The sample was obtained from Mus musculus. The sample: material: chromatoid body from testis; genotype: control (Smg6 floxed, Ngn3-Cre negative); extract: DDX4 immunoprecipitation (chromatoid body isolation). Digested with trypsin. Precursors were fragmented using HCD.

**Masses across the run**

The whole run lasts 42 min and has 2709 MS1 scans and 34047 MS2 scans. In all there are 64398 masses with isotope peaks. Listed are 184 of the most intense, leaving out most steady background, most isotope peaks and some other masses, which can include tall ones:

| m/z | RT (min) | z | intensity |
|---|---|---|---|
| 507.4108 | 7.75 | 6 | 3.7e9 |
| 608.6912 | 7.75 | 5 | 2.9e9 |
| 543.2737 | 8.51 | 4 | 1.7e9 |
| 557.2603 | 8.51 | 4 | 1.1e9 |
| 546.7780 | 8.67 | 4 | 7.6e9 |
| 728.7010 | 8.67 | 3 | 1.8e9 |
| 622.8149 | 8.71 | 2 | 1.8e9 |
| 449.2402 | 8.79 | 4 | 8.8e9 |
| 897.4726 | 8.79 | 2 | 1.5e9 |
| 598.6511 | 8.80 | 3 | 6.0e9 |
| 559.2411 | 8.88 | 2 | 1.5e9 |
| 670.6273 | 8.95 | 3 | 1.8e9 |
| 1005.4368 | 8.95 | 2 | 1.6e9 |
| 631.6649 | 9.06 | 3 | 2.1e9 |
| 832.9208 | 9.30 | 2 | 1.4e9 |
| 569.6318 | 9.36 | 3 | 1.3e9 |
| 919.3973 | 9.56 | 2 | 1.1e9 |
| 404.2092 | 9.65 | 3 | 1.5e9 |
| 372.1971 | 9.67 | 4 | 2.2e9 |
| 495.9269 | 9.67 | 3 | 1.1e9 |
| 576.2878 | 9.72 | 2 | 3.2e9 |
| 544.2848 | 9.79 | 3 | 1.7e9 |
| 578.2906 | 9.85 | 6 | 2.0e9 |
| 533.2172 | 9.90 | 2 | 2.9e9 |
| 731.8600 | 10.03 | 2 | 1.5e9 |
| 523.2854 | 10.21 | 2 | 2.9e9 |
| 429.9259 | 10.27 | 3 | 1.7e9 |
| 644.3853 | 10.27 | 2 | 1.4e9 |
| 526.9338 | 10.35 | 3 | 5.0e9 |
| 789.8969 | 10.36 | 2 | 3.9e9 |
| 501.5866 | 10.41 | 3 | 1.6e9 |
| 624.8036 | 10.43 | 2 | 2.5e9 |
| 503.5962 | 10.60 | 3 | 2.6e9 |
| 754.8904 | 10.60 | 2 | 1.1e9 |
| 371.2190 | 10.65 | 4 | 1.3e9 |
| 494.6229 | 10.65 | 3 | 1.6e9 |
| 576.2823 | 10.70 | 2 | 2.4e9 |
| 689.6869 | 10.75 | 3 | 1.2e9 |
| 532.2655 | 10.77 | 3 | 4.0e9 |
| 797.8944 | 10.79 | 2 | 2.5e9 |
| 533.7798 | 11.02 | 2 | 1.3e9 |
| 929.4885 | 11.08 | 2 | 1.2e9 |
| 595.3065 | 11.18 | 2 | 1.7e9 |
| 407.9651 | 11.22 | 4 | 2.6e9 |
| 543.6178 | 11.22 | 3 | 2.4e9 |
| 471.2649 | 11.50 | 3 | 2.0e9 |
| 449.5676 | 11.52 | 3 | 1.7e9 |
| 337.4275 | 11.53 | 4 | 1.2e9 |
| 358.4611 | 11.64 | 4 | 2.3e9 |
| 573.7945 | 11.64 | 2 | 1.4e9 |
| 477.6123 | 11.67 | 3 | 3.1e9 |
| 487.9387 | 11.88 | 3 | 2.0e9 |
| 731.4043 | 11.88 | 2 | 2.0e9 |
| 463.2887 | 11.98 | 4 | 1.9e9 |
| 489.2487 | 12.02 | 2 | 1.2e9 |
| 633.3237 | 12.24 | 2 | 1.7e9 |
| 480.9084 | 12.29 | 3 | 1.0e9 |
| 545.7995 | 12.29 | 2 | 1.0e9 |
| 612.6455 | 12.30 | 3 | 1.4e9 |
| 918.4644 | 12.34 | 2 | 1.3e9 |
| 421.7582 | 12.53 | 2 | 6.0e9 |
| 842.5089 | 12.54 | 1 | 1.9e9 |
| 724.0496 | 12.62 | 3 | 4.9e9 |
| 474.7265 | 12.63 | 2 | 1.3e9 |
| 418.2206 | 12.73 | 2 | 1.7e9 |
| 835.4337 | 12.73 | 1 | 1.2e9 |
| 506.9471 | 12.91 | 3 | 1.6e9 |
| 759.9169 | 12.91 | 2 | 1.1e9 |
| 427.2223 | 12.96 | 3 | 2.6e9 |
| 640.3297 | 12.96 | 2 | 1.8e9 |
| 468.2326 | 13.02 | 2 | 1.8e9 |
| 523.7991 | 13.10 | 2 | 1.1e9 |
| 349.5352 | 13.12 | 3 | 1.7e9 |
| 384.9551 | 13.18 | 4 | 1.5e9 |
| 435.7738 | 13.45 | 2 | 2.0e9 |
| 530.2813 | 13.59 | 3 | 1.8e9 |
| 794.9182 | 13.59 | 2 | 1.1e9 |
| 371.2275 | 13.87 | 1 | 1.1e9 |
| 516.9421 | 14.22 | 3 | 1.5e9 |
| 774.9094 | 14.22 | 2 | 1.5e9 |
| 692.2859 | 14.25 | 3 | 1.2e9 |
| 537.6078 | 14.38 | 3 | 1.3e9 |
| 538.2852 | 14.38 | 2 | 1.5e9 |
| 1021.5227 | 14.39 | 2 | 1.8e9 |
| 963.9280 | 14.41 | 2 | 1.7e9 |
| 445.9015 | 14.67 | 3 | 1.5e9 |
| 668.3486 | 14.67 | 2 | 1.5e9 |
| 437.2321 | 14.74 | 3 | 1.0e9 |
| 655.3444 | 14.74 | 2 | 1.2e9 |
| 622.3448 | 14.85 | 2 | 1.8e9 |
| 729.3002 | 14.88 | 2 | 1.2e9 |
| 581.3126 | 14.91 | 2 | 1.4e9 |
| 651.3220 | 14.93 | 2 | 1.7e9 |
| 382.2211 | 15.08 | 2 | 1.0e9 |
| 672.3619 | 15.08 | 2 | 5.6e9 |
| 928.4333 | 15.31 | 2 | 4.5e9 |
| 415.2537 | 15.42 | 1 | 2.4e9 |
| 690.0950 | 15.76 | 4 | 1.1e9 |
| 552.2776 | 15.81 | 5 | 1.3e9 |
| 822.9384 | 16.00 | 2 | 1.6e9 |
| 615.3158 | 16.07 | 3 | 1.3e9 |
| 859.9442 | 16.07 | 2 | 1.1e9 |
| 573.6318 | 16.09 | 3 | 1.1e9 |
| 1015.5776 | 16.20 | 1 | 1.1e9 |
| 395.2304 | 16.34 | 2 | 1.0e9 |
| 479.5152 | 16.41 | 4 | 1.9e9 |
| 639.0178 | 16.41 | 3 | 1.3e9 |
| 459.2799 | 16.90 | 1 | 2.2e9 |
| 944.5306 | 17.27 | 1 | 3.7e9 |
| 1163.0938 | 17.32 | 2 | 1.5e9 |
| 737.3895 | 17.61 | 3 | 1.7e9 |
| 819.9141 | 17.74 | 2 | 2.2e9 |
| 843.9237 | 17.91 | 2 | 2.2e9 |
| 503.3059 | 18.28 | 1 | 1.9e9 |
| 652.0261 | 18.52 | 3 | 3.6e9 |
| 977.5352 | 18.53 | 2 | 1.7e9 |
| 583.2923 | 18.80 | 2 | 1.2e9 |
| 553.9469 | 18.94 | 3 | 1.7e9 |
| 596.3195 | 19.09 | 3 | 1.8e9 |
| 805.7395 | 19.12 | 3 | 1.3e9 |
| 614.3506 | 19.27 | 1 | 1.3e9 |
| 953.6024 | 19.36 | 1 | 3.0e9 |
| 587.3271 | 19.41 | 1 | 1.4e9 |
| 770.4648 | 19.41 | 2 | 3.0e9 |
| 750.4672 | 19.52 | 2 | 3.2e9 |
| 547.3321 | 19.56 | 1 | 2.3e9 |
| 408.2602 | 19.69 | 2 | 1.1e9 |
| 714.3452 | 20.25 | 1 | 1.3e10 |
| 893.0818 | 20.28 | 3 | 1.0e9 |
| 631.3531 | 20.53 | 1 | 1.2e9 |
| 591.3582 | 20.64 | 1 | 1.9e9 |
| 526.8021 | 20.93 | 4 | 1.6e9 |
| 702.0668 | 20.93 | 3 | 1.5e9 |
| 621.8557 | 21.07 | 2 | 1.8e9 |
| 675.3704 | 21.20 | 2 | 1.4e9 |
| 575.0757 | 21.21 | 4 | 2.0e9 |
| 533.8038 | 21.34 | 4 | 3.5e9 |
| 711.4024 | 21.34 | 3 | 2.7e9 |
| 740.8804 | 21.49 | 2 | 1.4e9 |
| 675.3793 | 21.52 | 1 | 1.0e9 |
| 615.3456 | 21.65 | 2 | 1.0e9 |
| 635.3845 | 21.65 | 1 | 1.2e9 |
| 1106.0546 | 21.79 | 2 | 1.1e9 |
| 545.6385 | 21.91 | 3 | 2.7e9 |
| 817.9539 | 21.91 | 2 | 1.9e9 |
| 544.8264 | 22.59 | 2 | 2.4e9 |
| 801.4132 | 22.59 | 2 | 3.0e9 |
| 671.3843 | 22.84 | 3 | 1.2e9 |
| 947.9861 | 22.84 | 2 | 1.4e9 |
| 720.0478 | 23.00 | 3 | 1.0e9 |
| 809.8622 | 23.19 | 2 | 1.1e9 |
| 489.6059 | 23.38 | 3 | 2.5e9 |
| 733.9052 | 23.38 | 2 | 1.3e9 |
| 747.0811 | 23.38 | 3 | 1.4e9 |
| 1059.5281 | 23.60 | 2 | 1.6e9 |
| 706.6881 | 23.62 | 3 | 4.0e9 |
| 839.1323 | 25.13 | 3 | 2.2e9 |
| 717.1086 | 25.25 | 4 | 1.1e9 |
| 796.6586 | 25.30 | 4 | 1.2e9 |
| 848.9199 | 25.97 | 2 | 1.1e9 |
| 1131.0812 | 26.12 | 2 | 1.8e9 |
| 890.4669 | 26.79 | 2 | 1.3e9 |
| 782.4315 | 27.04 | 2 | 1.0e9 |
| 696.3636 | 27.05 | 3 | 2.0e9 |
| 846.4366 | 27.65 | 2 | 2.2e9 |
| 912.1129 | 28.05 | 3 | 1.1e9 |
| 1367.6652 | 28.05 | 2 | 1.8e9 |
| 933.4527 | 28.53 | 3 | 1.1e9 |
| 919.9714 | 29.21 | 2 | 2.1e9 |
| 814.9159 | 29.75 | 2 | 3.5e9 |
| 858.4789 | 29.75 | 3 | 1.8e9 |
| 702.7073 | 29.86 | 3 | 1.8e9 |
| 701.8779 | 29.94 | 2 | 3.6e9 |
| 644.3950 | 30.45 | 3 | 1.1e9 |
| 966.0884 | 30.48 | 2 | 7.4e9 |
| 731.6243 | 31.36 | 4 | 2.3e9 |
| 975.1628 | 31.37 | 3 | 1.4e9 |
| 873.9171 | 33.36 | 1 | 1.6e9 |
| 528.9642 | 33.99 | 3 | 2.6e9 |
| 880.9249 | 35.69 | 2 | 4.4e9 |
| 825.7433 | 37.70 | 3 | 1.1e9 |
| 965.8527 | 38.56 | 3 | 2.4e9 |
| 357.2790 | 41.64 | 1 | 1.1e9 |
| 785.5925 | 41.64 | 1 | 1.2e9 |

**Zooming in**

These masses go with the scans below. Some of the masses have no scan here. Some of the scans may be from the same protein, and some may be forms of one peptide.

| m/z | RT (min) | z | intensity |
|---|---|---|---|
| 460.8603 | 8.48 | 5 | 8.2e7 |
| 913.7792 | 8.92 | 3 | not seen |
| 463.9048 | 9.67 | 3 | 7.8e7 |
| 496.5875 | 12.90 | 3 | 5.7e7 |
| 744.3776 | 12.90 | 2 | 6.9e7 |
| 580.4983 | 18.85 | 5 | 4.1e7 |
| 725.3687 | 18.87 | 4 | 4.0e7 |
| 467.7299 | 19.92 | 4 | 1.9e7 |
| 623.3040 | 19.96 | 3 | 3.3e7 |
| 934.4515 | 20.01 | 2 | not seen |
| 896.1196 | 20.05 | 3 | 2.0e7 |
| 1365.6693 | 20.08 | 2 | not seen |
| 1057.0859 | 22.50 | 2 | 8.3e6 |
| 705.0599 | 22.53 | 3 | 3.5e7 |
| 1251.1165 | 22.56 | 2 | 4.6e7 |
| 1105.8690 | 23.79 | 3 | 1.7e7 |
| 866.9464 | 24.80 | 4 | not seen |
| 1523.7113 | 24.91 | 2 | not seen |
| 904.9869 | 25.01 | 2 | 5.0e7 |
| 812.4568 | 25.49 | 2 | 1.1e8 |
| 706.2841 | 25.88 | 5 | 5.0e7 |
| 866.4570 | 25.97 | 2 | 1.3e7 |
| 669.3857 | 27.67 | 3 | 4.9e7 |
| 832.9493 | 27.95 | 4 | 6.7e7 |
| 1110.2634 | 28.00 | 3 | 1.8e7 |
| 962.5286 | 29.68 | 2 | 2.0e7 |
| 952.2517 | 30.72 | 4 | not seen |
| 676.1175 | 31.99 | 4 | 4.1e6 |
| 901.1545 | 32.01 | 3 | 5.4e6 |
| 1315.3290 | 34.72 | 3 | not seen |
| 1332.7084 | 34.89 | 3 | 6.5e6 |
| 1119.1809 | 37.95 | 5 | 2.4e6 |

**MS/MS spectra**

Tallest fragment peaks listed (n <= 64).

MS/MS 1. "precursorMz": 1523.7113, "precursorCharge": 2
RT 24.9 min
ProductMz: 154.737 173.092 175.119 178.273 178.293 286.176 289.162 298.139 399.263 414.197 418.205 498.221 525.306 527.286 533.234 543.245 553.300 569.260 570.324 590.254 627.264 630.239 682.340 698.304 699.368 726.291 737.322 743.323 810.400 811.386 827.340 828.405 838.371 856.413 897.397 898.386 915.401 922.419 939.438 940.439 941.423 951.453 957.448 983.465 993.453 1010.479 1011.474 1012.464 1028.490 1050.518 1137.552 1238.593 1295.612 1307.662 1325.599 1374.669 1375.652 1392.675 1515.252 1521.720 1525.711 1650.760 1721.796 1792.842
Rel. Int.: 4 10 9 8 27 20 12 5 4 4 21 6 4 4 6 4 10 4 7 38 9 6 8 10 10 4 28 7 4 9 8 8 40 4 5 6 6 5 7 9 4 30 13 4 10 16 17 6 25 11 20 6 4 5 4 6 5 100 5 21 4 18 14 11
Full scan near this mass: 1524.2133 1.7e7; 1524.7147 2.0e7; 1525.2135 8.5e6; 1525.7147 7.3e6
Fragment annotation: 175.119 y(1); 289.162 y(2); 418.205 y(3); 533.234 y(4); 590.254 y(5); 737.322 y(6); 838.371 y(7); 951.453 y(8); 1050.518 y(9); 1137.552 y(10); 1238.593 y(11); 1295.612 y(12); 1392.675 y(13); 1521.720 y(14); 1650.760 y(15); 1721.796 y(16); 1792.842 y(17); 173.092 b(2); 286.176 b(3); 399.263 b(4); 570.324 b(6); 699.368 b(7); 828.405 b(8); 957.448 b(9); 1028.490 b(10); 1525.711 b(15); 1374.669 y(13)-H2O; 1375.652 y(13)-NH3; 553.300 b(6)-NH3; 682.340 b(7)-NH3; 810.400 b(8)-H2O; 811.386 b(8)-NH3; 939.438 b(9)-H2O; 1010.479 b(10)-H2O; 1011.474 b(10)-NH3; 298.139 internal EAP; 414.197 internal LGNE; 498.221 internal PEAAE; 627.264 internal PEAAEE
Candidate peptides:
- TALLGNEEEAPEAAEEPGTSVLTFGDENR | 99%
Source protein: Scm polycomb group protein like 2 (Scml2, B1AVB5)

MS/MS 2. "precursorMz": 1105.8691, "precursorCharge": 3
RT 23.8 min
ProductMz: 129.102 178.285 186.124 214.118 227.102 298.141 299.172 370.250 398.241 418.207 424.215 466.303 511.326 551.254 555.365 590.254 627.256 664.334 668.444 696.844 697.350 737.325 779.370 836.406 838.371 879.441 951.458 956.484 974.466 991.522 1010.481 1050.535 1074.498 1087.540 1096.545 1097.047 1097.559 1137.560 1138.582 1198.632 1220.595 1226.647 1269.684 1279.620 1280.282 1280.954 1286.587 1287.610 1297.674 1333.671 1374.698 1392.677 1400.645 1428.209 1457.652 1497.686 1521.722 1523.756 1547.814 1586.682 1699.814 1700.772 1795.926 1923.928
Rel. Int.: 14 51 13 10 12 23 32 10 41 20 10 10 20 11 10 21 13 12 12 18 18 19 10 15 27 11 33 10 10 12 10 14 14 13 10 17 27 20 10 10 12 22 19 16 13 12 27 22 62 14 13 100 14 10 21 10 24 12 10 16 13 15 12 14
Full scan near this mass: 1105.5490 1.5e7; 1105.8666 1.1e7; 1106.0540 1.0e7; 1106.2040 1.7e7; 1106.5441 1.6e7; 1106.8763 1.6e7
Against scan 1, the neutral mass is about 269.18 Da heavier. Shared peaks include scan 1's y(5), y(6), y(7), y(8), y(9), y(10), y(13) and y(14). Moved by the same mass: scan 1's b(3) to 555.365 (b(5) here), b(4) to 668.444 (b(6) here), b(9) to 1226.647 (b(11) here), b(10) to 1297.674 (b(12) here).
Fragment annotation: 418.207 y(3); 590.254 y(5); 737.325 y(6); 838.371 y(7); 951.458 y(8); 1050.535 y(9); 1137.560 y(10); 1392.677 y(13); 696.844 y(13)^2+; 1521.722 y(14); 186.124 b(3)^2+; 555.365 b(5); 668.444 b(6); 1226.647 b(11); 1297.674 b(12); 1523.756 b(14); 1923.928 b(18); 1220.595 y(11)-H2O; 1269.684 a(12); 298.141 internal EAP; 398.241 internal LLGN; 697.350 y(13)^2+ isotope
Candidate peptides:
- LRTALLGNEEEAPEAAEEPGTSVLTFGDENR | 99%
Source protein: Scm polycomb group protein like 2 (Scml2, B1AVB5)

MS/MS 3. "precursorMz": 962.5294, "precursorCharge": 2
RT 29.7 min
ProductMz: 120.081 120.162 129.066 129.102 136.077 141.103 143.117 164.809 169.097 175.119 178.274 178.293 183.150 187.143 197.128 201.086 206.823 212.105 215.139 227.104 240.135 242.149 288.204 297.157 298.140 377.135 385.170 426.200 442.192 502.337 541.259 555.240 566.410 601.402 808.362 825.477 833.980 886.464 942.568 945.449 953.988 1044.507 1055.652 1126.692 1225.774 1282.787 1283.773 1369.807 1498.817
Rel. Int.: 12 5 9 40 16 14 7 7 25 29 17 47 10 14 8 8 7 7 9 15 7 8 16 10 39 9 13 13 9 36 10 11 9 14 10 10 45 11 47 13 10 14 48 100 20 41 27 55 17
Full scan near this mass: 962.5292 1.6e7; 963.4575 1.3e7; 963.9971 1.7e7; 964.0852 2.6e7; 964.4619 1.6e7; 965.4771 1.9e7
Fragment annotation: 175.119 y(1); 288.204 y(2); 502.337 y(4); 601.402 y(5); 942.568 y(8); 1055.652 y(9); 1126.692 y(10); 1225.774 y(11); 1282.787 y(12); 1369.807 y(13); 833.980 y(16)^2+; 129.066 b(2); 426.200 b(5); 555.240 b(6); 825.477 y(16)-NH3^2+; 141.103 internal PA-CO; 169.097 internal PA; 187.143 internal TL-CO; 197.128 internal TL-H2O; 201.086 internal AE; 215.139 internal TL; 227.104 internal EP; 298.140 internal AEP; 385.170 internal PAES; 442.192 internal PAESG; 541.259 internal PAESGV
Candidate peptides:
- GAEPAESGVALNNLVTLIR | 99%
Source protein: Tcfl5 protein (Tcfl5, Q32NY8)

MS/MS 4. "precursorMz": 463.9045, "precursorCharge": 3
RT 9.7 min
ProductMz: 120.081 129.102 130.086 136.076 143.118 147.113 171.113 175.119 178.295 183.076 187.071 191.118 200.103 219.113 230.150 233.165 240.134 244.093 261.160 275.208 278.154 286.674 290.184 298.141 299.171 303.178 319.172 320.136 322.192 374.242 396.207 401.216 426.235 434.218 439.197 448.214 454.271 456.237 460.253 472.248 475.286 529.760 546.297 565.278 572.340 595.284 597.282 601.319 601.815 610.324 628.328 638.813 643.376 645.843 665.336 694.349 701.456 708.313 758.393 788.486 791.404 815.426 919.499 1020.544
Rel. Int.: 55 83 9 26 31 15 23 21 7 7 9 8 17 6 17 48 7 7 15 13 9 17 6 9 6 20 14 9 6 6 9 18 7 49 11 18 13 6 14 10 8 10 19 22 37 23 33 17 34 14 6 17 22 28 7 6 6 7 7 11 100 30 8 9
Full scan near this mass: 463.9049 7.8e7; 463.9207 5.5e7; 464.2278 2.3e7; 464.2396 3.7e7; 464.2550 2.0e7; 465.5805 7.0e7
Fragment annotation: 147.113 y(1); 275.208 y(2); 475.286 y(4); 572.340 y(5); 286.674 y(5)^2+; 643.376 y(6); 322.192 y(6)^2+; 815.426 y(8); 472.248 y(9)^2+; 529.760 y(10)^2+; 565.278 y(11)^2+; 638.813 y(12)^2+; 261.160 b(2); 129.102 y(1)-H2O; 130.086 y(1)-NH3; 233.165 a(2); 240.134 internal APA; 244.093 internal GDA; 298.141 internal PAE; 426.235 internal PAEK; 120.081 F immonium
Candidate peptides:
- LFADQGDAPAEKK | 99%
Source protein: Scm polycomb group protein like 2 (Scml2, B1AVB5)

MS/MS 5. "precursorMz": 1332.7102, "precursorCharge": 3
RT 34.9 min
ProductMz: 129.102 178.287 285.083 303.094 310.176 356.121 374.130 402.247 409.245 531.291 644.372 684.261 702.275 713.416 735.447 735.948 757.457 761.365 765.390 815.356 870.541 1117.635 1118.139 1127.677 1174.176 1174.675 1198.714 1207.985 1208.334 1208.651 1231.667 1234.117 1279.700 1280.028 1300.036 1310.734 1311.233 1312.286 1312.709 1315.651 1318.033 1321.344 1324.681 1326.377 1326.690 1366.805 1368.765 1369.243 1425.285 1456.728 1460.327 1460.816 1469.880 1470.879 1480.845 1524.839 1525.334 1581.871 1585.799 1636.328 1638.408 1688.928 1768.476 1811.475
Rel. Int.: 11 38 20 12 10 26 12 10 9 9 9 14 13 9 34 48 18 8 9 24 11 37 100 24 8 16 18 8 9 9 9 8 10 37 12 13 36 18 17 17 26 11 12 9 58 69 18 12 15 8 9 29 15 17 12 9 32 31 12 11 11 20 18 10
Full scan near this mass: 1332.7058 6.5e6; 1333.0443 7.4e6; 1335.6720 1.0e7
Fragment annotation: 402.247 y(3); 531.291 y(4); 644.372 y(5); 757.457 y(6); 870.541 y(7); 1127.677 y(10); 1198.714 y(11); 1366.805 y(13); 1480.845 y(14); 1585.799 y(29)^2+; 713.416 b(7); 1315.651 b(24)^2+; 1326.690 p-H2O^3+
Candidate peptides:
- SLLGKDVLFLKDC(cam)VGPEVENAC(cam)ANPAAGTVILLENLR | 90%
Source protein: Phosphoglycerate kinase 1 (Pgk1, P09411)

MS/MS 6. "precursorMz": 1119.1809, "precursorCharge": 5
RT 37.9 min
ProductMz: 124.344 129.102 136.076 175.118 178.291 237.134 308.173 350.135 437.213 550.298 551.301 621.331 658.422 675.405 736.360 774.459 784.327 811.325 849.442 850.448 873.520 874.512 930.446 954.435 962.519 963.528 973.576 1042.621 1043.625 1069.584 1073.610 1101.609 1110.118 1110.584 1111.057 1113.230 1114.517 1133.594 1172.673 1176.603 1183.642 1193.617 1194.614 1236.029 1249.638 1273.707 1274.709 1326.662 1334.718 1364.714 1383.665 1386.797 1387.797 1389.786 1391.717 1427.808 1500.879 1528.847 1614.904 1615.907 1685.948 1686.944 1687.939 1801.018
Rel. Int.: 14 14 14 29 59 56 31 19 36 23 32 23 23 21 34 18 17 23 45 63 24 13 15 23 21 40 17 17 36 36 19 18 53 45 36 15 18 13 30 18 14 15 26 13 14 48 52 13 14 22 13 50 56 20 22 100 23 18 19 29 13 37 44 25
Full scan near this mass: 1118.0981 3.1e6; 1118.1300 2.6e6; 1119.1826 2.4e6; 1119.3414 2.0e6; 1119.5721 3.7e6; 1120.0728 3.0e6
Fragment annotation: -
Candidate peptides: unidentified
Part of the spectrum fits: VHAELADVLTEAVVDSILAIR/2 at m/z 1117.63, with 175.118 y(1); 237.134 b(2); 308.173 b(3); 437.213 b(4); 550.298 b(5); 621.331 b(6); 736.360 b(7); 1249.638 b(12)

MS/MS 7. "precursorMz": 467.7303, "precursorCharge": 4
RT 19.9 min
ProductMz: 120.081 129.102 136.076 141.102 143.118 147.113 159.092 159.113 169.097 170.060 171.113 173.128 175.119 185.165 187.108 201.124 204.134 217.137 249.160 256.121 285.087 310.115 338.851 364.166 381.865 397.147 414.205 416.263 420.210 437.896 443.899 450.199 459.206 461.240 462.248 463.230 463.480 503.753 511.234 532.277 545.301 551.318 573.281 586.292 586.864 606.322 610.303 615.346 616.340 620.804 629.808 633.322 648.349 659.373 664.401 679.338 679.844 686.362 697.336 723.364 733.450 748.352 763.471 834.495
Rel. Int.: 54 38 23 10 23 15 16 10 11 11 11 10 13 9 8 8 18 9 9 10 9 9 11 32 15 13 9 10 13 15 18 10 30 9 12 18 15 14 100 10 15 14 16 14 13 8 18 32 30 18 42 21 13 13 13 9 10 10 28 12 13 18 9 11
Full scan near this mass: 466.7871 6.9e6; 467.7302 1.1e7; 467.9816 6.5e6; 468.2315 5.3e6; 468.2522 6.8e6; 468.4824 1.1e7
Fragment annotation: 147.113 y(1); 204.134 y(2); 364.166 y(3); 511.234 y(4); 256.121 y(4)^2+; 610.303 y(5); 697.336 y(6); 679.844 y(11)^2+; 310.115 b(3); 397.147 b(4); 586.292 b(10)^2+; 629.808 b(11)^2+; 420.210 b(11)^3+; 679.338 b(12)^2+; 129.102 y(1)-H2O; 187.108 y(2)-NH3; 620.804 b(11)-H2O^2+; 463.230 p-H2O^4+; 463.480 p-NH3^4+; 173.128 internal SL-CO; 201.124 internal SL; 120.081 F immonium
Candidate peptides:
- HGDSLKKEFESVFC(cam)GK | 99%
Source protein: Tcfl5 protein (Tcfl5, Q32NY8)

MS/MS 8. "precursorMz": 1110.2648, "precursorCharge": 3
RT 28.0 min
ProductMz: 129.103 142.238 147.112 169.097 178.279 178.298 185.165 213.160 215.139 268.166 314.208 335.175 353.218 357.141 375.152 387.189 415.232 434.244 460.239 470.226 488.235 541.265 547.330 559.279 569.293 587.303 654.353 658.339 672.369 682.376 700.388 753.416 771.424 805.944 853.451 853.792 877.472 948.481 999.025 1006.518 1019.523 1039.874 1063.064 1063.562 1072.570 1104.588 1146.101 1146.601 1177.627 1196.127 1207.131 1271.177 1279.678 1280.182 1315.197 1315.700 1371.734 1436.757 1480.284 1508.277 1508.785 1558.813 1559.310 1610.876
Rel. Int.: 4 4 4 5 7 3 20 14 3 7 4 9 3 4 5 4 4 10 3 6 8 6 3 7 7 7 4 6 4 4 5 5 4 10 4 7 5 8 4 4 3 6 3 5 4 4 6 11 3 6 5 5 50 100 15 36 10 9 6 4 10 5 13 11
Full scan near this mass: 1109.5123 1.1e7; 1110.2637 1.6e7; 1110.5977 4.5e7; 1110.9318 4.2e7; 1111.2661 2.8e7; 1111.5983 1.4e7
Fragment annotation: 147.112 y(1); 335.175 y(3); 434.244 y(4); 547.330 y(5); 1610.876 y(14); 805.944 y(14)^2+; 999.025 y(17)^2+; 1072.570 y(18)^2+; 1146.101 y(19)^2+; 1279.678 y(22)^2+; 1315.197 y(23)^2+; 1371.734 y(24)^2+; 1508.277 y(27)^2+; 1558.813 y(28)^2+; 213.160 b(2); 314.208 b(3); 587.303 b(6); 700.388 b(7); 771.424 b(8); 129.103 y(1)-H2O; 1146.601 y(10)-NH3; 1063.562 y(18)-H2O^2+; 1271.177 y(22)-NH3^2+; 353.218 b(4)-H2O; 569.293 b(6)-H2O; 682.376 b(7)-H2O; 753.416 b(8)-H2O; 948.481 b(18)-NH3^2+; 185.165 a(2); 1104.588 p-NH3^3+; 169.097 internal AP; 215.139 internal LT; 268.166 internal PAV; 375.152 internal TGSE; 387.189 internal KEE; 415.232 internal PAVF; 1280.182 y(22)^2+ isotope; 1315.700 y(23)^2+ isotope; 1508.785 y(27)^2+ isotope; 1559.310 y(28)^2+ isotope
Candidate peptides:
- VLTGSELAPAVFFKEEPPRPLQNNFIVGMK | 90%
Source protein: Scm polycomb group protein like 2 (Scml2, B1AVB5)

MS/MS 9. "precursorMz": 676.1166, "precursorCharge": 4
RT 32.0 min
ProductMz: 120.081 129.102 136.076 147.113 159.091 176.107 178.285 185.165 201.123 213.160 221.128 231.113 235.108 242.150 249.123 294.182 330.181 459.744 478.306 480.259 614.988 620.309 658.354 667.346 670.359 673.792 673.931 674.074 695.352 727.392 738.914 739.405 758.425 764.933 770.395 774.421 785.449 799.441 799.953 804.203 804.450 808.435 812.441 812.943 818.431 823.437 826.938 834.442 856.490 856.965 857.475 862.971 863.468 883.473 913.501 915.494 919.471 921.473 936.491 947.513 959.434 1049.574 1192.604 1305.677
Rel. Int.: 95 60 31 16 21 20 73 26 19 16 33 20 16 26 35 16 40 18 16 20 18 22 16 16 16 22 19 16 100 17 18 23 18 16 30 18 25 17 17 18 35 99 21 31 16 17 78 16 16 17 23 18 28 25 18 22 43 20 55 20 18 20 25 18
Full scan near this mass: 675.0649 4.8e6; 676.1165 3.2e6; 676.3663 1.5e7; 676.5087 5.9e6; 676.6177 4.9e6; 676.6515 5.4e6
Fragment annotation: 147.113 y(1); 294.182 y(2); 480.259 y(3); 695.352 y(5); 808.435 y(6); 936.491 y(7); 1049.574 y(8); 249.123 b(2); 770.395 b(13)^2+; 826.938 b(14)^2+; 883.473 b(15)^2+; 947.513 b(16)^2+; 129.102 y(1)-H2O; 919.471 y(7)-NH3; 459.744 y(7)-H2O^2+; 231.113 b(2)-H2O; 330.181 b(3)-H2O; 221.128 a(2); 185.165 internal VL-CO; 201.123 internal TV; 213.160 internal VL; 242.150 internal LQ; 120.081 F immonium; 136.076 Y immonium; 159.091 W immonium
Candidate peptides:
- FTVLNYKDKFEPGILQLSQWFK | 90%
Source protein: Prostaglandin reductase 2 (Ptgr2, Q8VDQ1)

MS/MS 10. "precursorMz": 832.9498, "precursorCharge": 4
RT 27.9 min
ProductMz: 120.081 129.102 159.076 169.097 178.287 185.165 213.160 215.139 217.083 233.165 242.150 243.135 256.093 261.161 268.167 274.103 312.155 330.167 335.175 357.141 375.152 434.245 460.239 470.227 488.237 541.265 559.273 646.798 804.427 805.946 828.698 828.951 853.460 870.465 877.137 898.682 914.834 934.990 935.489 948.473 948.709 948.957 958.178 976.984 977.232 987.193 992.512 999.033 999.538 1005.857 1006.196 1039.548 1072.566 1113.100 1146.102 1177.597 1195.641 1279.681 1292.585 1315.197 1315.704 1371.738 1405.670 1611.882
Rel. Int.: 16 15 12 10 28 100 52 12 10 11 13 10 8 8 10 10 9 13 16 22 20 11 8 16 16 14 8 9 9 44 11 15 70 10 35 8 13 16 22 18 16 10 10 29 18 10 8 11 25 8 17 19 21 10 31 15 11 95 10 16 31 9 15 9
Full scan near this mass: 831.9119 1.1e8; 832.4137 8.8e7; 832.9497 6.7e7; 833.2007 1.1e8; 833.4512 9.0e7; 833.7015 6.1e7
The same neutral mass as scan 8, at another charge and at about the same time. Shared peaks include that scan's y(4), y(14)^2+, y(17)^2+, y(18)^2+, y(19)^2+, y(22)^2+, y(23)^2+ and y(24)^2+.
Fragment annotation: 335.175 y(3); 434.245 y(4); 805.946 y(14)^2+; 870.465 y(15)^2+; 934.990 y(16)^2+; 999.033 y(17)^2+; 1072.566 y(18)^2+; 1146.102 y(19)^2+; 1195.641 y(20)^2+; 1279.681 y(22)^2+; 853.460 y(22)^3+; 1315.197 y(23)^2+; 877.137 y(23)^3+; 1371.738 y(24)^2+; 914.834 y(24)^3+; 1005.857 y(27)^3+; 1039.548 y(28)^3+; 213.160 b(2); 129.102 y(1)-H2O; 185.165 a(2); 828.698 p-NH3^4+; 159.076 internal TG; 169.097 internal AP; 215.139 internal LT; 217.083 internal SE; 233.165 internal FI-CO; 242.150 internal LQ; 243.135 internal EL; 256.093 internal GSE-H2O; 261.161 internal FI; 268.167 internal PAV; 274.103 internal GSE; 312.155 internal SEL-H2O; 330.167 internal SEL; 375.152 internal TGSE; 120.081 F immonium; 828.951 p-NH3^4+ isotope; 935.489 y(16)^2+ isotope; 999.538 y(17)^2+ isotope; 1006.196 y(27)^3+ isotope; 1315.704 y(23)^2+ isotope
Candidate peptides:
- VLTGSELAPAVFFKEEPPRPLQNNFIVGMK | 90%
Source protein: Scm polycomb group protein like 2 (Scml2, B1AVB5)

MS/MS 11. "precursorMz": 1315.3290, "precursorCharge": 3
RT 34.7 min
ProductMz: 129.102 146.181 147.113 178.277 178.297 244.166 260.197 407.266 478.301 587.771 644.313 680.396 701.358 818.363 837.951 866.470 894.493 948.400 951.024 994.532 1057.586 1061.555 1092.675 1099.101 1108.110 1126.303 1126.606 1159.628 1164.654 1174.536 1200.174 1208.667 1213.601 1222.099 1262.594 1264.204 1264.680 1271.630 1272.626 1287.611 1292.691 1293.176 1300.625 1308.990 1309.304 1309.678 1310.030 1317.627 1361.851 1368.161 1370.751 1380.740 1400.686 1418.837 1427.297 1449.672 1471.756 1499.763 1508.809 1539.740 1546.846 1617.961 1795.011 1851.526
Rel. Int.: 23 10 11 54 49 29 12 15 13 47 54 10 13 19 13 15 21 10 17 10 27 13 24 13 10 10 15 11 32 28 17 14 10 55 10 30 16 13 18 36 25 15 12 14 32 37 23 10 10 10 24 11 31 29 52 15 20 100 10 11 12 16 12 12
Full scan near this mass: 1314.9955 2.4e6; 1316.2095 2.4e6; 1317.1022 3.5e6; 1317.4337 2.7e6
Fragment annotation: 147.113 y(1); 260.197 y(2); 407.266 y(3); 478.301 y(4); 680.396 y(6); 866.470 y(7); 994.532 y(8); 1208.667 y(10); 1380.740 y(12); 1222.099 y(21)^2+; 1271.630 y(22)^2+; 818.363 b(6); 1174.536 b(9); 587.771 b(9)^2+; 1287.611 b(10); 644.313 b(10)^2+; 1400.686 b(11); 1499.763 b(12); 129.102 y(1)-H2O; 1292.691 y(11)-NH3; 1213.601 y(21)-NH3^2+; 1272.626 b(21)-H2O^2+; 1308.990 p-NH3^3+
Candidate peptides:
- IRIC(cam)C(cam)DELNLLVPFC(cam)NAETDKATTLQWTTAFLK isolated at M+2 | 90%
Source protein: Tcfl5 protein (Tcfl5, Q32NY8)

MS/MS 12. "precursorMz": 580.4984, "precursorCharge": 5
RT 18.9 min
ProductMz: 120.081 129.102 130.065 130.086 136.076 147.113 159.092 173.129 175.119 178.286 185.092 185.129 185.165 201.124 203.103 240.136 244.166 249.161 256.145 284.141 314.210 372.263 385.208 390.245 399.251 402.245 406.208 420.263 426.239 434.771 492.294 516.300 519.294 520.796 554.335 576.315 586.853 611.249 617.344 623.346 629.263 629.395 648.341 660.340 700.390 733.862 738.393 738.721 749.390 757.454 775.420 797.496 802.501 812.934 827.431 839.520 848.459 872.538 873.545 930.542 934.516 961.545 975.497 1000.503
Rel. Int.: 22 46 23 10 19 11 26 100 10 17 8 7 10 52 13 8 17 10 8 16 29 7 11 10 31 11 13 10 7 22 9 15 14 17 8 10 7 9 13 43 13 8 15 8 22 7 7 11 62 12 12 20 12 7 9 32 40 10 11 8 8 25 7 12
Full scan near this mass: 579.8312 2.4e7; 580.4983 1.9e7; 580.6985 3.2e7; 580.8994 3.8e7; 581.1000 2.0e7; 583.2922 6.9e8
Fragment annotation: 147.113 y(1); 244.166 y(2); 372.263 y(3); 629.395 y(5); 797.496 y(7); 399.251 y(7)^2+; 434.771 y(8)^2+; 520.796 y(10)^2+; 934.516 y(17)^2+; 623.346 y(17)^3+; 738.393 y(20)^3+; 201.124 b(2); 129.102 y(1)-H2O; 130.086 y(1)-NH3; 390.245 y(7)-H2O^2+; 576.315 y(11)-NH3^2+; 385.208 b(4)-H2O; 173.129 a(2); 240.136 internal APA; 426.239 internal PAEK; 554.335 internal PAEKK; 629.263 internal PWTED; 120.081 F immonium; 159.092 W immonium
Candidate peptides:
- TVTTPWTEDPRLFADQGDAPAEKKPK | 90%
Source protein: Scm polycomb group protein like 2 (Scml2, B1AVB5)

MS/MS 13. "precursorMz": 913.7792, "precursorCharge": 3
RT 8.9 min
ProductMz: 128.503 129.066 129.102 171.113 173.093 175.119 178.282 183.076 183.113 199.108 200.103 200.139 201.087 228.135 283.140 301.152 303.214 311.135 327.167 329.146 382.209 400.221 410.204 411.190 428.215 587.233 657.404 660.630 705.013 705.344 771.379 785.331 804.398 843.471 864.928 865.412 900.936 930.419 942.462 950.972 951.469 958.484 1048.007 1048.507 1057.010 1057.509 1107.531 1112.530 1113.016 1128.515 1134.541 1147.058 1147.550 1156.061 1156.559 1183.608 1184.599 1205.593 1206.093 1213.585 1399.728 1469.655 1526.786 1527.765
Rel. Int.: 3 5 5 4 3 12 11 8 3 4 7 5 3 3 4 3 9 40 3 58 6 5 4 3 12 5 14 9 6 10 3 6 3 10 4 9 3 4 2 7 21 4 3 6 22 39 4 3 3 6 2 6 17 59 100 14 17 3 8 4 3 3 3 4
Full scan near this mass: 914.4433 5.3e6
Fragment annotation: 175.119 y(1); 303.214 y(2); 657.404 y(5); 843.471 y(7); 1183.608 y(10); 1526.786 y(13); 950.972 y(17)^2+; 1057.010 y(19)^2+; 1107.531 y(20)^2+; 1156.061 y(21)^2+; 1205.593 y(22)^2+; 201.087 b(2); 329.146 b(3); 428.215 b(4); 942.462 y(17)-NH3^2+; 1048.007 y(19)-H2O^2+; 1048.507 y(19)-NH3^2+; 1147.058 y(21)-H2O^2+; 1147.550 y(21)-NH3^2+; 183.076 b(2)-H2O; 311.135 b(3)-H2O; 410.204 b(4)-H2O; 411.190 b(4)-NH3; 173.093 a(2); 301.152 a(3); 400.221 a(4); 171.113 internal PT-CO; 199.108 internal PT; 200.103 internal AQ; 200.139 internal QV-CO; 228.135 internal QV; 587.233 internal PDTGTD; 951.469 y(17)^2+ isotope; 1057.509 y(19)^2+ isotope; 1156.559 y(21)^2+ isotope; 1206.093 y(22)^2+ isotope
Candidate peptides:
- EAQVPTPDTGTDQSKPENGEPKEKR isolated at M+1 | 70%
- EAQVPTPDTGTDQSKPEN(deam)GEPKEKR | 30%
Source protein: Scm polycomb group protein like 2 (Scml2, B1AVB5)

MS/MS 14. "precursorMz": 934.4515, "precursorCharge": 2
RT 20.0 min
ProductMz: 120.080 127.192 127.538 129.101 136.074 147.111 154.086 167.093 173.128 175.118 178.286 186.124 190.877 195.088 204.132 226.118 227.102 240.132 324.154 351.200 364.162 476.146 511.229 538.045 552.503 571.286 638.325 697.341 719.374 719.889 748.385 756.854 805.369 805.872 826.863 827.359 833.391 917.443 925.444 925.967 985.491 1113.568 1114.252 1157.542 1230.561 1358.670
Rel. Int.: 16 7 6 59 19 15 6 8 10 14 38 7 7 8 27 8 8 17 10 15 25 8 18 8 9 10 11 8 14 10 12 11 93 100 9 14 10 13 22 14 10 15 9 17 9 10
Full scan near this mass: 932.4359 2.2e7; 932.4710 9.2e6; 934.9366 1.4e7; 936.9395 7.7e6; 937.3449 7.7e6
The same neutral mass as scan 7, in a different charge state and at about the same time. Shared peaks include that scan's y(1), y(2), y(3) and y(4).
Fragment annotation: 147.111 y(1); 204.132 y(2); 364.162 y(3); 511.229 y(4); 1230.561 y(10); 1358.670 y(11); 195.088 b(2); 638.325 b(6); 129.101 y(1)-H2O; 186.124 y(2)-H2O; 167.093 a(2); 925.444 p-H2O^2+; 120.080 F immonium
Candidate peptides:
- HGDSLKKEFESVFC(cam)GK | 99%
Source protein: Tcfl5 protein (Tcfl5, Q32NY8)

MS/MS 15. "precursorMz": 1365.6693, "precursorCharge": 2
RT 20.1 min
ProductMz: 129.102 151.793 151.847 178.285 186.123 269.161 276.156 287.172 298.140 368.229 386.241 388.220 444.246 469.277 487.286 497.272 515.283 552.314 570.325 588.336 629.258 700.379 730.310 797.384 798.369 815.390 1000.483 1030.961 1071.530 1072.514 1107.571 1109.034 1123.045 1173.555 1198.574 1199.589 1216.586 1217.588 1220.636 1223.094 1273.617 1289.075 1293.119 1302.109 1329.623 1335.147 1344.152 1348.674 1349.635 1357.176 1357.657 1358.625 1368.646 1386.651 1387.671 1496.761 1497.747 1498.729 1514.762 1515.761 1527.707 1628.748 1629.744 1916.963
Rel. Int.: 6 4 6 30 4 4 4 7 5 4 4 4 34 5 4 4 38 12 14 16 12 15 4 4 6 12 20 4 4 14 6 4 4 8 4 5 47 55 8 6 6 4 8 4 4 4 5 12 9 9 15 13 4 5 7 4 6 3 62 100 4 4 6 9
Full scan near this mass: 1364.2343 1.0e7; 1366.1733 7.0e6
Fragment annotation: 276.156 y(2); 444.246 y(4); 515.283 y(5); 815.390 y(8); 1514.762 y(14); 186.123 b(2); 287.172 b(3); 386.241 b(4); 487.286 b(5); 588.336 b(6); 1216.586 b(11); 129.102 y(1)-H2O; 497.272 y(5)-H2O; 797.384 y(8)-H2O; 798.369 y(8)-NH3; 1496.761 y(14)-H2O; 1497.747 y(14)-NH3; 269.161 b(3)-H2O; 368.229 b(4)-H2O; 469.277 b(5)-H2O; 570.325 b(6)-H2O; 1198.574 b(11)-H2O; 298.140 internal PAE; 629.258 internal PWTED; 700.379 internal PRLFAD; 1217.588 b(11) isotope; 1515.761 y(14) isotope
Candidate peptides:
- GKTVTTPWTEDPRLFADQGDAPAEK | 90%
Source protein: Scm polycomb group protein like 2 (Scml2, B1AVB5)

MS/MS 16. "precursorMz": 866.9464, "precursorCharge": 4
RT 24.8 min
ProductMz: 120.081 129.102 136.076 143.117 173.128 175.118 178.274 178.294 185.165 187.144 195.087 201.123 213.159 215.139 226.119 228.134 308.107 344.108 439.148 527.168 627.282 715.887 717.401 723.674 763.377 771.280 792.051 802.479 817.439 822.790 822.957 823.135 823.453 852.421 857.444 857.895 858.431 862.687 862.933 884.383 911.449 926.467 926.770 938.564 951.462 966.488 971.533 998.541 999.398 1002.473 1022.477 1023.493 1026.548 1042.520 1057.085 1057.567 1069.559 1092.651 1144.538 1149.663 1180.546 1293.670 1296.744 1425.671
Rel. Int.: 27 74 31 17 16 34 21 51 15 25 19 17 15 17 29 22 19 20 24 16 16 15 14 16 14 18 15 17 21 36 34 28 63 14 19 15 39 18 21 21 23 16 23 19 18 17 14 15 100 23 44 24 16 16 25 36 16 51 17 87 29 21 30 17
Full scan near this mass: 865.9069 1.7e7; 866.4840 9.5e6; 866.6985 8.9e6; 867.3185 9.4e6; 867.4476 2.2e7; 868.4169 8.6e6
Fragment annotation: 175.118 y(1); 938.564 y(8); 1092.651 y(10); 1149.663 y(11); 1296.744 y(12); 717.401 y(13)^2+; 822.957 y(15)^2+; 1057.085 y(19)^2+; 822.790 y(22)^3+; 195.087 b(2); 527.168 b(5); 771.280 b(7); 884.383 b(8); 999.398 b(9); 723.674 b(19)^3+; 862.687 p-NH3^4+; 120.081 F immonium; 823.453 y(15)^2+ isotope; 862.933 p-NH3^4+ isotope
Candidate peptides:
- HGDC(cam)GPFLDPQKVQQLPNHFGPGPVNVILQR | 90%
Source protein: Scm polycomb group protein like 2 (Scml2, B1AVB5)

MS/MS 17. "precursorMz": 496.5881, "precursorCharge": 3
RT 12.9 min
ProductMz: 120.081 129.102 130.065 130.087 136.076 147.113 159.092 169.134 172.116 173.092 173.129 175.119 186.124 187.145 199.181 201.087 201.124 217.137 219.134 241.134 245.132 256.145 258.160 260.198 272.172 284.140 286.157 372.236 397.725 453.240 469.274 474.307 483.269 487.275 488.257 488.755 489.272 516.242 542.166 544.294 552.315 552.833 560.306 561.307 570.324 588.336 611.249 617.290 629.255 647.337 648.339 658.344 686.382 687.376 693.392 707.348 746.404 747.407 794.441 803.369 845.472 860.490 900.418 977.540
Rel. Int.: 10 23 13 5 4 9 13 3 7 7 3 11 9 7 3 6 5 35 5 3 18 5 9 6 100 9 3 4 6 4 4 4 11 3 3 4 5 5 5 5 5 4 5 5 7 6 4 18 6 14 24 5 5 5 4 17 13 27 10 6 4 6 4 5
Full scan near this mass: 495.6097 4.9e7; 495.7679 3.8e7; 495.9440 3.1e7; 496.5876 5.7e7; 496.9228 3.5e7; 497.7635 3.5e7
Against scan 15, the neutral mass is about 1242.58 Da lighter. Shared peaks include scan 15's b(2) and b(6). Shifted by that mass: scan 15's y(14) to 272.172 (y(2) here).
Fragment annotation: 175.119 y(1); 272.172 y(2); 516.242 y(4); 617.290 y(5); 803.369 y(6); 900.418 y(7); 186.124 b(2); 588.336 b(6); 707.348 y(12)-NH3^2+; 469.274 b(5)-H2O; 570.324 b(6)-H2O; 286.157 b(6)-NH3^2+; 629.255 internal PWTED; 159.092 W immonium
Candidate peptides:
- GKTVTTPWTEDPR | 99%
Source protein: Scm polycomb group protein like 2 (Scml2, B1AVB5)
Further peaks fit a co-eluting peptide: MLVSGAGDIK/2 at m/z 495.77, with 147.113 y(1); 245.132 b(2); 260.198 y(2); 488.257 b(5); 560.306 y(6); 647.337 y(7); 746.404 y(8)

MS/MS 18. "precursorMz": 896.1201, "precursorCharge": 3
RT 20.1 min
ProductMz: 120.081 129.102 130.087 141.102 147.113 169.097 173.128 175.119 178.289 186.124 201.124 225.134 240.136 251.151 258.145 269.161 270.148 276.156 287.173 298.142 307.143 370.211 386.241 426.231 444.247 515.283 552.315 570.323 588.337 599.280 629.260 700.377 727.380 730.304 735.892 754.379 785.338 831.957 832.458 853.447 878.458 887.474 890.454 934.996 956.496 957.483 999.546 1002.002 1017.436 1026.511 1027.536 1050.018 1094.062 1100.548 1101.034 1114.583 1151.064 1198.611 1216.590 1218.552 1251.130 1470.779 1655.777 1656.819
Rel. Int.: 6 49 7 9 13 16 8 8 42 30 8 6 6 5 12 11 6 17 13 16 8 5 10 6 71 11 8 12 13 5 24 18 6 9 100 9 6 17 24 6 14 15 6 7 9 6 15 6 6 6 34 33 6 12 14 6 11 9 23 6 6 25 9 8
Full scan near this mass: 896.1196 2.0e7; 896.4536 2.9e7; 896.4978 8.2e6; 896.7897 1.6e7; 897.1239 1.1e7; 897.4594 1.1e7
Relative to scan 17, the neutral mass is about 1198.60 Da heavier. The peaks in common include scan 17's b(2) and b(6). Shifted by that mass: that scan's y(2) to 1470.779 (y(14) here).
Fragment annotation: 147.113 y(1); 276.156 y(2); 444.247 y(4); 515.283 y(5); 258.145 y(5)^2+; 1470.779 y(14); 735.892 y(14)^2+; 1050.018 y(19)^2+; 1100.548 y(20)^2+; 1151.064 y(21)^2+; 1251.130 y(23)^2+; 186.124 b(2); 287.173 b(3); 386.241 b(4); 588.337 b(6); 1216.590 b(11); 129.102 y(1)-H2O; 130.087 y(1)-NH3; 754.379 y(8)-NH3; 727.380 y(14)-NH3^2+; 169.097 b(2)-NH3; 269.161 b(3)-H2O; 270.148 b(3)-NH3; 570.323 b(6)-H2O; 890.454 p-NH3^3+; 173.128 internal TV-CO; 201.124 internal TV; 240.136 internal AAP; 298.142 internal PAE; 629.260 internal PWTED; 700.377 internal PRLFAD; 120.081 F immonium
Candidate peptides:
- GKTVTTPWTEDPRLFADQGAAPAEK | 90%
Source protein: Scm polycomb group protein like 2 (Scml2, B1AVB5)

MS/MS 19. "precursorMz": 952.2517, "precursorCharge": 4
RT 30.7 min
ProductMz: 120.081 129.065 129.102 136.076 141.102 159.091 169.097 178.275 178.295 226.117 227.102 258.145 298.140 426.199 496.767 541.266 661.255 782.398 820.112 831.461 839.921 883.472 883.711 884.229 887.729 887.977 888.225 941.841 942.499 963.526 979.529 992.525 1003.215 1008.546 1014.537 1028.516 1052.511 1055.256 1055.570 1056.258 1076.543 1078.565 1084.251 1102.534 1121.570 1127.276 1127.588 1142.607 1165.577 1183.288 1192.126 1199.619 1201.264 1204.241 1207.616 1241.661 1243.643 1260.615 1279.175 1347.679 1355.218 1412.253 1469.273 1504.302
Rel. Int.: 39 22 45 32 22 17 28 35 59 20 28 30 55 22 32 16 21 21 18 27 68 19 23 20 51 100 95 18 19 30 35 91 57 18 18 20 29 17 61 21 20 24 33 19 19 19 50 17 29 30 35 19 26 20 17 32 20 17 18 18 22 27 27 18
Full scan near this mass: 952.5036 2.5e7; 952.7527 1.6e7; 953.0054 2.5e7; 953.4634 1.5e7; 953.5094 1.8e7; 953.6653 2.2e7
Fragment annotation: 782.398 y(6); 992.525 y(8); 496.767 y(8)^2+; 1028.516 y(17)^2+; 1192.126 y(20)^2+; 1241.661 y(21)^2+; 1355.218 y(23)^2+; 1412.253 y(24)^2+; 941.841 y(24)^3+; 979.529 y(25)^3+; 1504.302 y(26)^2+; 1003.215 y(26)^3+; 1055.256 y(28)^3+; 1084.251 y(29)^3+; 1127.276 y(30)^3+; 1183.288 y(32)^3+; 887.729 y(32)^4+; 129.065 b(2); 426.199 b(5); 1008.546 b(29)^3+; 129.102 y(1)-H2O; 1076.543 y(18)-NH3^2+; 298.140 internal AEP; 887.977 y(32)^4+ isotope; 888.225 y(32)^4+ 2nd isotope
Candidate peptides:
- GAEPAESGVALNNLVTLIRHPSELMNVPLHQQQNK isolated at M+1 | 90%
Source protein: Tcfl5 protein (Tcfl5, Q32NY8)

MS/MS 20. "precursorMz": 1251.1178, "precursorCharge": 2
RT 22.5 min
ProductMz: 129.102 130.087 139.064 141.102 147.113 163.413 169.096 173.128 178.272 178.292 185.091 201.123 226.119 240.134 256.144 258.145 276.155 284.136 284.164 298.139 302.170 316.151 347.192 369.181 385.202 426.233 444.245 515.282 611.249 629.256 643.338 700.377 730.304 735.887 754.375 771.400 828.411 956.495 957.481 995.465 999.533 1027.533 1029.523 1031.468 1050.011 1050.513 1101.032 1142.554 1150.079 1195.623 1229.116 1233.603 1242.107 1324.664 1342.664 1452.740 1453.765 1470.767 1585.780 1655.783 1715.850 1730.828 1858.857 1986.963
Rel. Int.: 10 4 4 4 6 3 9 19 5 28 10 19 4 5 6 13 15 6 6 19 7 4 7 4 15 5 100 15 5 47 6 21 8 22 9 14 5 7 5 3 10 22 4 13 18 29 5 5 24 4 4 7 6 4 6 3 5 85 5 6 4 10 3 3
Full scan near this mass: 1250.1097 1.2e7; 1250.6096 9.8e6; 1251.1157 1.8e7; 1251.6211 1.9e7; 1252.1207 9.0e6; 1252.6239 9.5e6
Relative to scan 18, the neutral mass is about 185.12 Da lighter. Shared peaks include that scan's y(1), y(2), y(4), y(5), y(14), y(14)^2+ and y(19)^2+. Shifted by that mass: scan 18's b(4) to 201.123 (b(2) here), b(11) to 1031.468 (b(9) here).
Fragment annotation: 147.113 y(1); 276.155 y(2); 347.192 y(3); 444.245 y(4); 515.282 y(5); 643.338 y(7); 771.400 y(8); 1470.767 y(14); 735.887 y(14)^2+; 1585.780 y(15); 1050.011 y(19)^2+; 201.123 b(2); 302.170 b(3); 1031.468 b(9); 1730.828 b(15); 1986.963 b(18); 129.102 y(1)-H2O; 130.087 y(1)-NH3; 258.145 y(2)-H2O; 426.233 y(4)-H2O; 754.375 y(8)-NH3; 1142.554 y(21)-NH3^2+; 284.164 b(3)-H2O; 173.128 a(2); 1242.107 p-H2O^2+; 141.102 internal AP-CO; 169.096 internal AP; 240.134 internal AAP; 298.139 internal PAE; 629.256 internal PWTED; 700.377 internal PRLFAD; 1050.513 y(19)^2+ isotope
Candidate peptides:
- TVTTPWTEDPRLFADQGAAPAEK | 99%
Source protein: Scm polycomb group protein like 2 (Scml2, B1AVB5)

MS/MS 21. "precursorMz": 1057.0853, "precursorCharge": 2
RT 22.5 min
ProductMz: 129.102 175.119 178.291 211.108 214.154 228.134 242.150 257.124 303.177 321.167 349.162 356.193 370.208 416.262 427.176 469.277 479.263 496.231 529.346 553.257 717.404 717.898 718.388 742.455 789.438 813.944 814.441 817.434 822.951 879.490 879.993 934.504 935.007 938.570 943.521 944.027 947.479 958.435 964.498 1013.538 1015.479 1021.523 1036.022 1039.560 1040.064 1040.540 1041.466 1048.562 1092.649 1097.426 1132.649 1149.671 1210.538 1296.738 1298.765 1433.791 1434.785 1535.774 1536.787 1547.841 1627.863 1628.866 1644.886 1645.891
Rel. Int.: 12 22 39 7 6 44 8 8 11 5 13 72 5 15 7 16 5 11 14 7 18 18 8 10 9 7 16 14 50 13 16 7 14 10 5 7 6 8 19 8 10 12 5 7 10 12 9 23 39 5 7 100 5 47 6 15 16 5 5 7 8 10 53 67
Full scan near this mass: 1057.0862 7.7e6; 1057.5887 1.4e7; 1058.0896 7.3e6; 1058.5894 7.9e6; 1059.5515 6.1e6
Compared with scan 16, this peptide measures about 1351.60 Da lighter. Shared peaks include that scan's y(1), y(8), y(10), y(11), y(12), y(13)^2+ and y(15)^2+.
Fragment annotation: 175.119 y(1); 303.177 y(2); 416.262 y(3); 529.346 y(4); 742.455 y(6); 938.570 y(8); 1092.649 y(10); 1149.671 y(11); 1296.738 y(12); 1433.791 y(13); 717.404 y(13)^2+; 1547.841 y(14); 1644.886 y(15); 822.951 y(15)^2+; 879.490 y(16)^2+; 943.521 y(17)^2+; 228.134 b(2); 356.193 b(3); 469.277 b(4); 817.434 b(7); 964.498 b(8); 1021.523 b(9); 1132.649 y(11)-NH3; 1627.863 y(15)-NH3; 814.441 y(15)-NH3^2+; 935.007 y(17)-NH3^2+; 211.108 b(2)-NH3; 947.479 b(8)-NH3; 789.438 a(7); 1048.562 p-NH3^2+; 214.154 internal QL-CO; 242.150 internal QL; 257.124 internal QQ; 349.162 internal PNH; 370.208 internal QQL; 496.231 internal PNHF; 879.993 y(16)^2+ isotope; 944.027 y(17)^2+ isotope; 1434.785 y(13) isotope; 1628.866 y(15)-NH3 isotope; 1645.891 y(15) isotope
Candidate peptides:
- VQQLPNHFGPGPVNVILQR | 99%
Source protein: Scm polycomb group protein like 2 (Scml2, B1AVB5)

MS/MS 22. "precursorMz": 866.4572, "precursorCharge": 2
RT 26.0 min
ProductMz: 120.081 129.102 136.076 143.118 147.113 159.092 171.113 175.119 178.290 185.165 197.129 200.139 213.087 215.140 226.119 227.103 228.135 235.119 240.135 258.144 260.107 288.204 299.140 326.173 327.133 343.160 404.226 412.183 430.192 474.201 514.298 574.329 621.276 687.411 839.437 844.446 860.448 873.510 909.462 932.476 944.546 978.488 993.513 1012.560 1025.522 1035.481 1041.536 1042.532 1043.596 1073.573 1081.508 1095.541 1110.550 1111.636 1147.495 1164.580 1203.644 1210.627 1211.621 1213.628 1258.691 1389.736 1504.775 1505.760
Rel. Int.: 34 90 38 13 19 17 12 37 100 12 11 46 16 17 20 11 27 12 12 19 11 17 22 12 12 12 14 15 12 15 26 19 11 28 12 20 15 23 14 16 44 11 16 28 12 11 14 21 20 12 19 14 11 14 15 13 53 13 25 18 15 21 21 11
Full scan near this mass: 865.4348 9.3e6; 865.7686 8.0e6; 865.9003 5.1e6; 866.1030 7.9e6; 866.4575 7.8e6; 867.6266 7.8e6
Fragment annotation: 175.119 y(1); 404.226 y(4); 574.329 y(6); 687.411 y(7); 873.510 y(9); 944.546 y(10); 1203.644 y(12); 1389.736 y(14); 1504.775 y(15); 228.135 b(2); 343.160 b(3); 430.192 b(4); 412.183 b(4)-H2O; 200.139 a(2); 240.135 internal VAS-H2O; 258.144 internal VAS
Candidate peptides:
- NIDSVC(cam)VASVIGITGAR | 99%
Source protein: Scm polycomb group protein like 2 (Scml2, B1AVB5)

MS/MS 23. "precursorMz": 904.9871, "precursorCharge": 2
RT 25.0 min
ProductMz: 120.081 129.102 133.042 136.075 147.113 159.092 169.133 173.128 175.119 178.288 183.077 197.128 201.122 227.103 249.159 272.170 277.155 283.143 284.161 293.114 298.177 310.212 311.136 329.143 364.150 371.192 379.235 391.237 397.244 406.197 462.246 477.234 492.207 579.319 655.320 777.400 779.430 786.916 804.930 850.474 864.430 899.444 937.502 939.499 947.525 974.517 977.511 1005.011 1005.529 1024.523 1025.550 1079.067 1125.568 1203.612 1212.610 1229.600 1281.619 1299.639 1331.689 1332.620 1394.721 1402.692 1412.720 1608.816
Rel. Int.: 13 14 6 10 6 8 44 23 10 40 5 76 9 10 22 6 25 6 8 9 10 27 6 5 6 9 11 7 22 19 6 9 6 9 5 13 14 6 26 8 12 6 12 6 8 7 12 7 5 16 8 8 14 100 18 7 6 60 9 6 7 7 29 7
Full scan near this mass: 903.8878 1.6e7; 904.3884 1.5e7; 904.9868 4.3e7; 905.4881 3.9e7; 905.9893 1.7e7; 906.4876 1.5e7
Fragment annotation: 147.113 y(1); 391.237 y(3); 579.319 y(5); 779.430 y(7); 850.474 y(8); 937.502 y(9); 1024.523 y(10); 1125.568 y(11); 1212.610 y(12); 1299.639 y(13); 1412.720 y(14); 804.930 y(16)^2+; 201.122 b(2); 298.177 b(3); 397.244 b(4); 129.102 y(1)-H2O; 1281.619 y(13)-H2O; 1394.721 y(14)-H2O; 379.235 b(4)-H2O; 173.128 a(2); 310.212 internal IPV
Candidate peptides:
- SIPVISSTSSASLSTLMK | 99%
Source protein: Scm polycomb group protein like 2 (Scml2, B1AVB5)

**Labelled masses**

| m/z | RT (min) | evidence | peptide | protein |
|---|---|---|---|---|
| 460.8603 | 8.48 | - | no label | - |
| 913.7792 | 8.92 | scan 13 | EAQVPTPDTGTDQSKPENGEPKEKR isolated at M+1 (uncertain) | Scml2 |
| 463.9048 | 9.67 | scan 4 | LFADQGDAPAEKK | Scml2 |
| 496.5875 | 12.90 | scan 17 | GKTVTTPWTEDPR | Scml2 |
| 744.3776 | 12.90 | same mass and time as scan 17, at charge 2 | GKTVTTPWTEDPR | Scml2 |
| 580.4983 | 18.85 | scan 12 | TVTTPWTEDPRLFADQGDAPAEKKPK | Scml2 |
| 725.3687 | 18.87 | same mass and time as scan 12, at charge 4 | TVTTPWTEDPRLFADQGDAPAEKKPK | Scml2 |
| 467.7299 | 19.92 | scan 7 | HGDSLKKEFESVFC(cam)GK | Tcfl5 |
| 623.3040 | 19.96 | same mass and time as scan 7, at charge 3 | HGDSLKKEFESVFC(cam)GK | Tcfl5 |
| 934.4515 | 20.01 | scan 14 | HGDSLKKEFESVFC(cam)GK | Tcfl5 |
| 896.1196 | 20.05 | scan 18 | GKTVTTPWTEDPRLFADQGAAPAEK | Scml2 |
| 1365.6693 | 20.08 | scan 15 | GKTVTTPWTEDPRLFADQGDAPAEK | Scml2 |
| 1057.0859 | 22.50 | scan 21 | VQQLPNHFGPGPVNVILQR | Scml2 |
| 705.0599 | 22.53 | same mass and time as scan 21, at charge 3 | VQQLPNHFGPGPVNVILQR | Scml2 |
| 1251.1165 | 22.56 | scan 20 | TVTTPWTEDPRLFADQGAAPAEK | Scml2 |
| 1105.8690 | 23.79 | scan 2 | LRTALLGNEEEAPEAAEEPGTSVLTFGDENR | Scml2 |
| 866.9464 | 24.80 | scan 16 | HGDC(cam)GPFLDPQKVQQLPNHFGPGPVNVILQR | Scml2 |
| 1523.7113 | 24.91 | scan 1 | TALLGNEEEAPEAAEEPGTSVLTFGDENR | Scml2 |
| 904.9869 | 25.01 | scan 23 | SIPVISSTSSASLSTLMK | Scml2 |
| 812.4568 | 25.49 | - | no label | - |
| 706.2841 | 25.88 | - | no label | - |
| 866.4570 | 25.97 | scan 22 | NIDSVC(cam)VASVIGITGAR | Scml2 |
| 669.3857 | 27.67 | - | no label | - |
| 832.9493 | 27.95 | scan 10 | VLTGSELAPAVFFKEEPPRPLQNNFIVGMK | Scml2 |
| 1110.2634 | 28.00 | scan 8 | VLTGSELAPAVFFKEEPPRPLQNNFIVGMK | Scml2 |
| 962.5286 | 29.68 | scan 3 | GAEPAESGVALNNLVTLIR | Tcfl5 |
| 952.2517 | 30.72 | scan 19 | GAEPAESGVALNNLVTLIRHPSELMNVPLHQQQNK isolated at M+1 | Tcfl5 |
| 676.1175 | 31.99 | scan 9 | FTVLNYKDKFEPGILQLSQWFK | Ptgr2 |
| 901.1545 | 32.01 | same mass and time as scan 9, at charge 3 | FTVLNYKDKFEPGILQLSQWFK | Ptgr2 |
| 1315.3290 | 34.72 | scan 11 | IRIC(cam)C(cam)DELNLLVPFC(cam)NAETDKATTLQWTTAFLK isolated at M+2 | Tcfl5 |
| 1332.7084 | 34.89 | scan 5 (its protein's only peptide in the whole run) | SLLGKDVLFLKDC(cam)VGPEVENAC(cam)ANPAAGTVILLENLR | Pgk1 (rests on one peptide) |
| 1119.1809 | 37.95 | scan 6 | no label | - |

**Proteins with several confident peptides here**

- Scans 1, 2, 4, 8, 10, 12, 13, 15, 16, 17, 18, 20, 21, 22 and 23: 14 peptides of Scm polycomb group protein like 2 (Scml2, B1AVB5). These scans cover residues 53-69, 125-154, 236-266, 361-386, 417-441, 559-584, 702-719, 745-775 and 851-875 of its 905 residues.
- Scans 3, 7, 11, 14 and 19: 4 peptides of Tcfl5 protein (Tcfl5, Q32NY8). These scans cover residues 193-227, 405-437 and 443-458 of its 489 residues.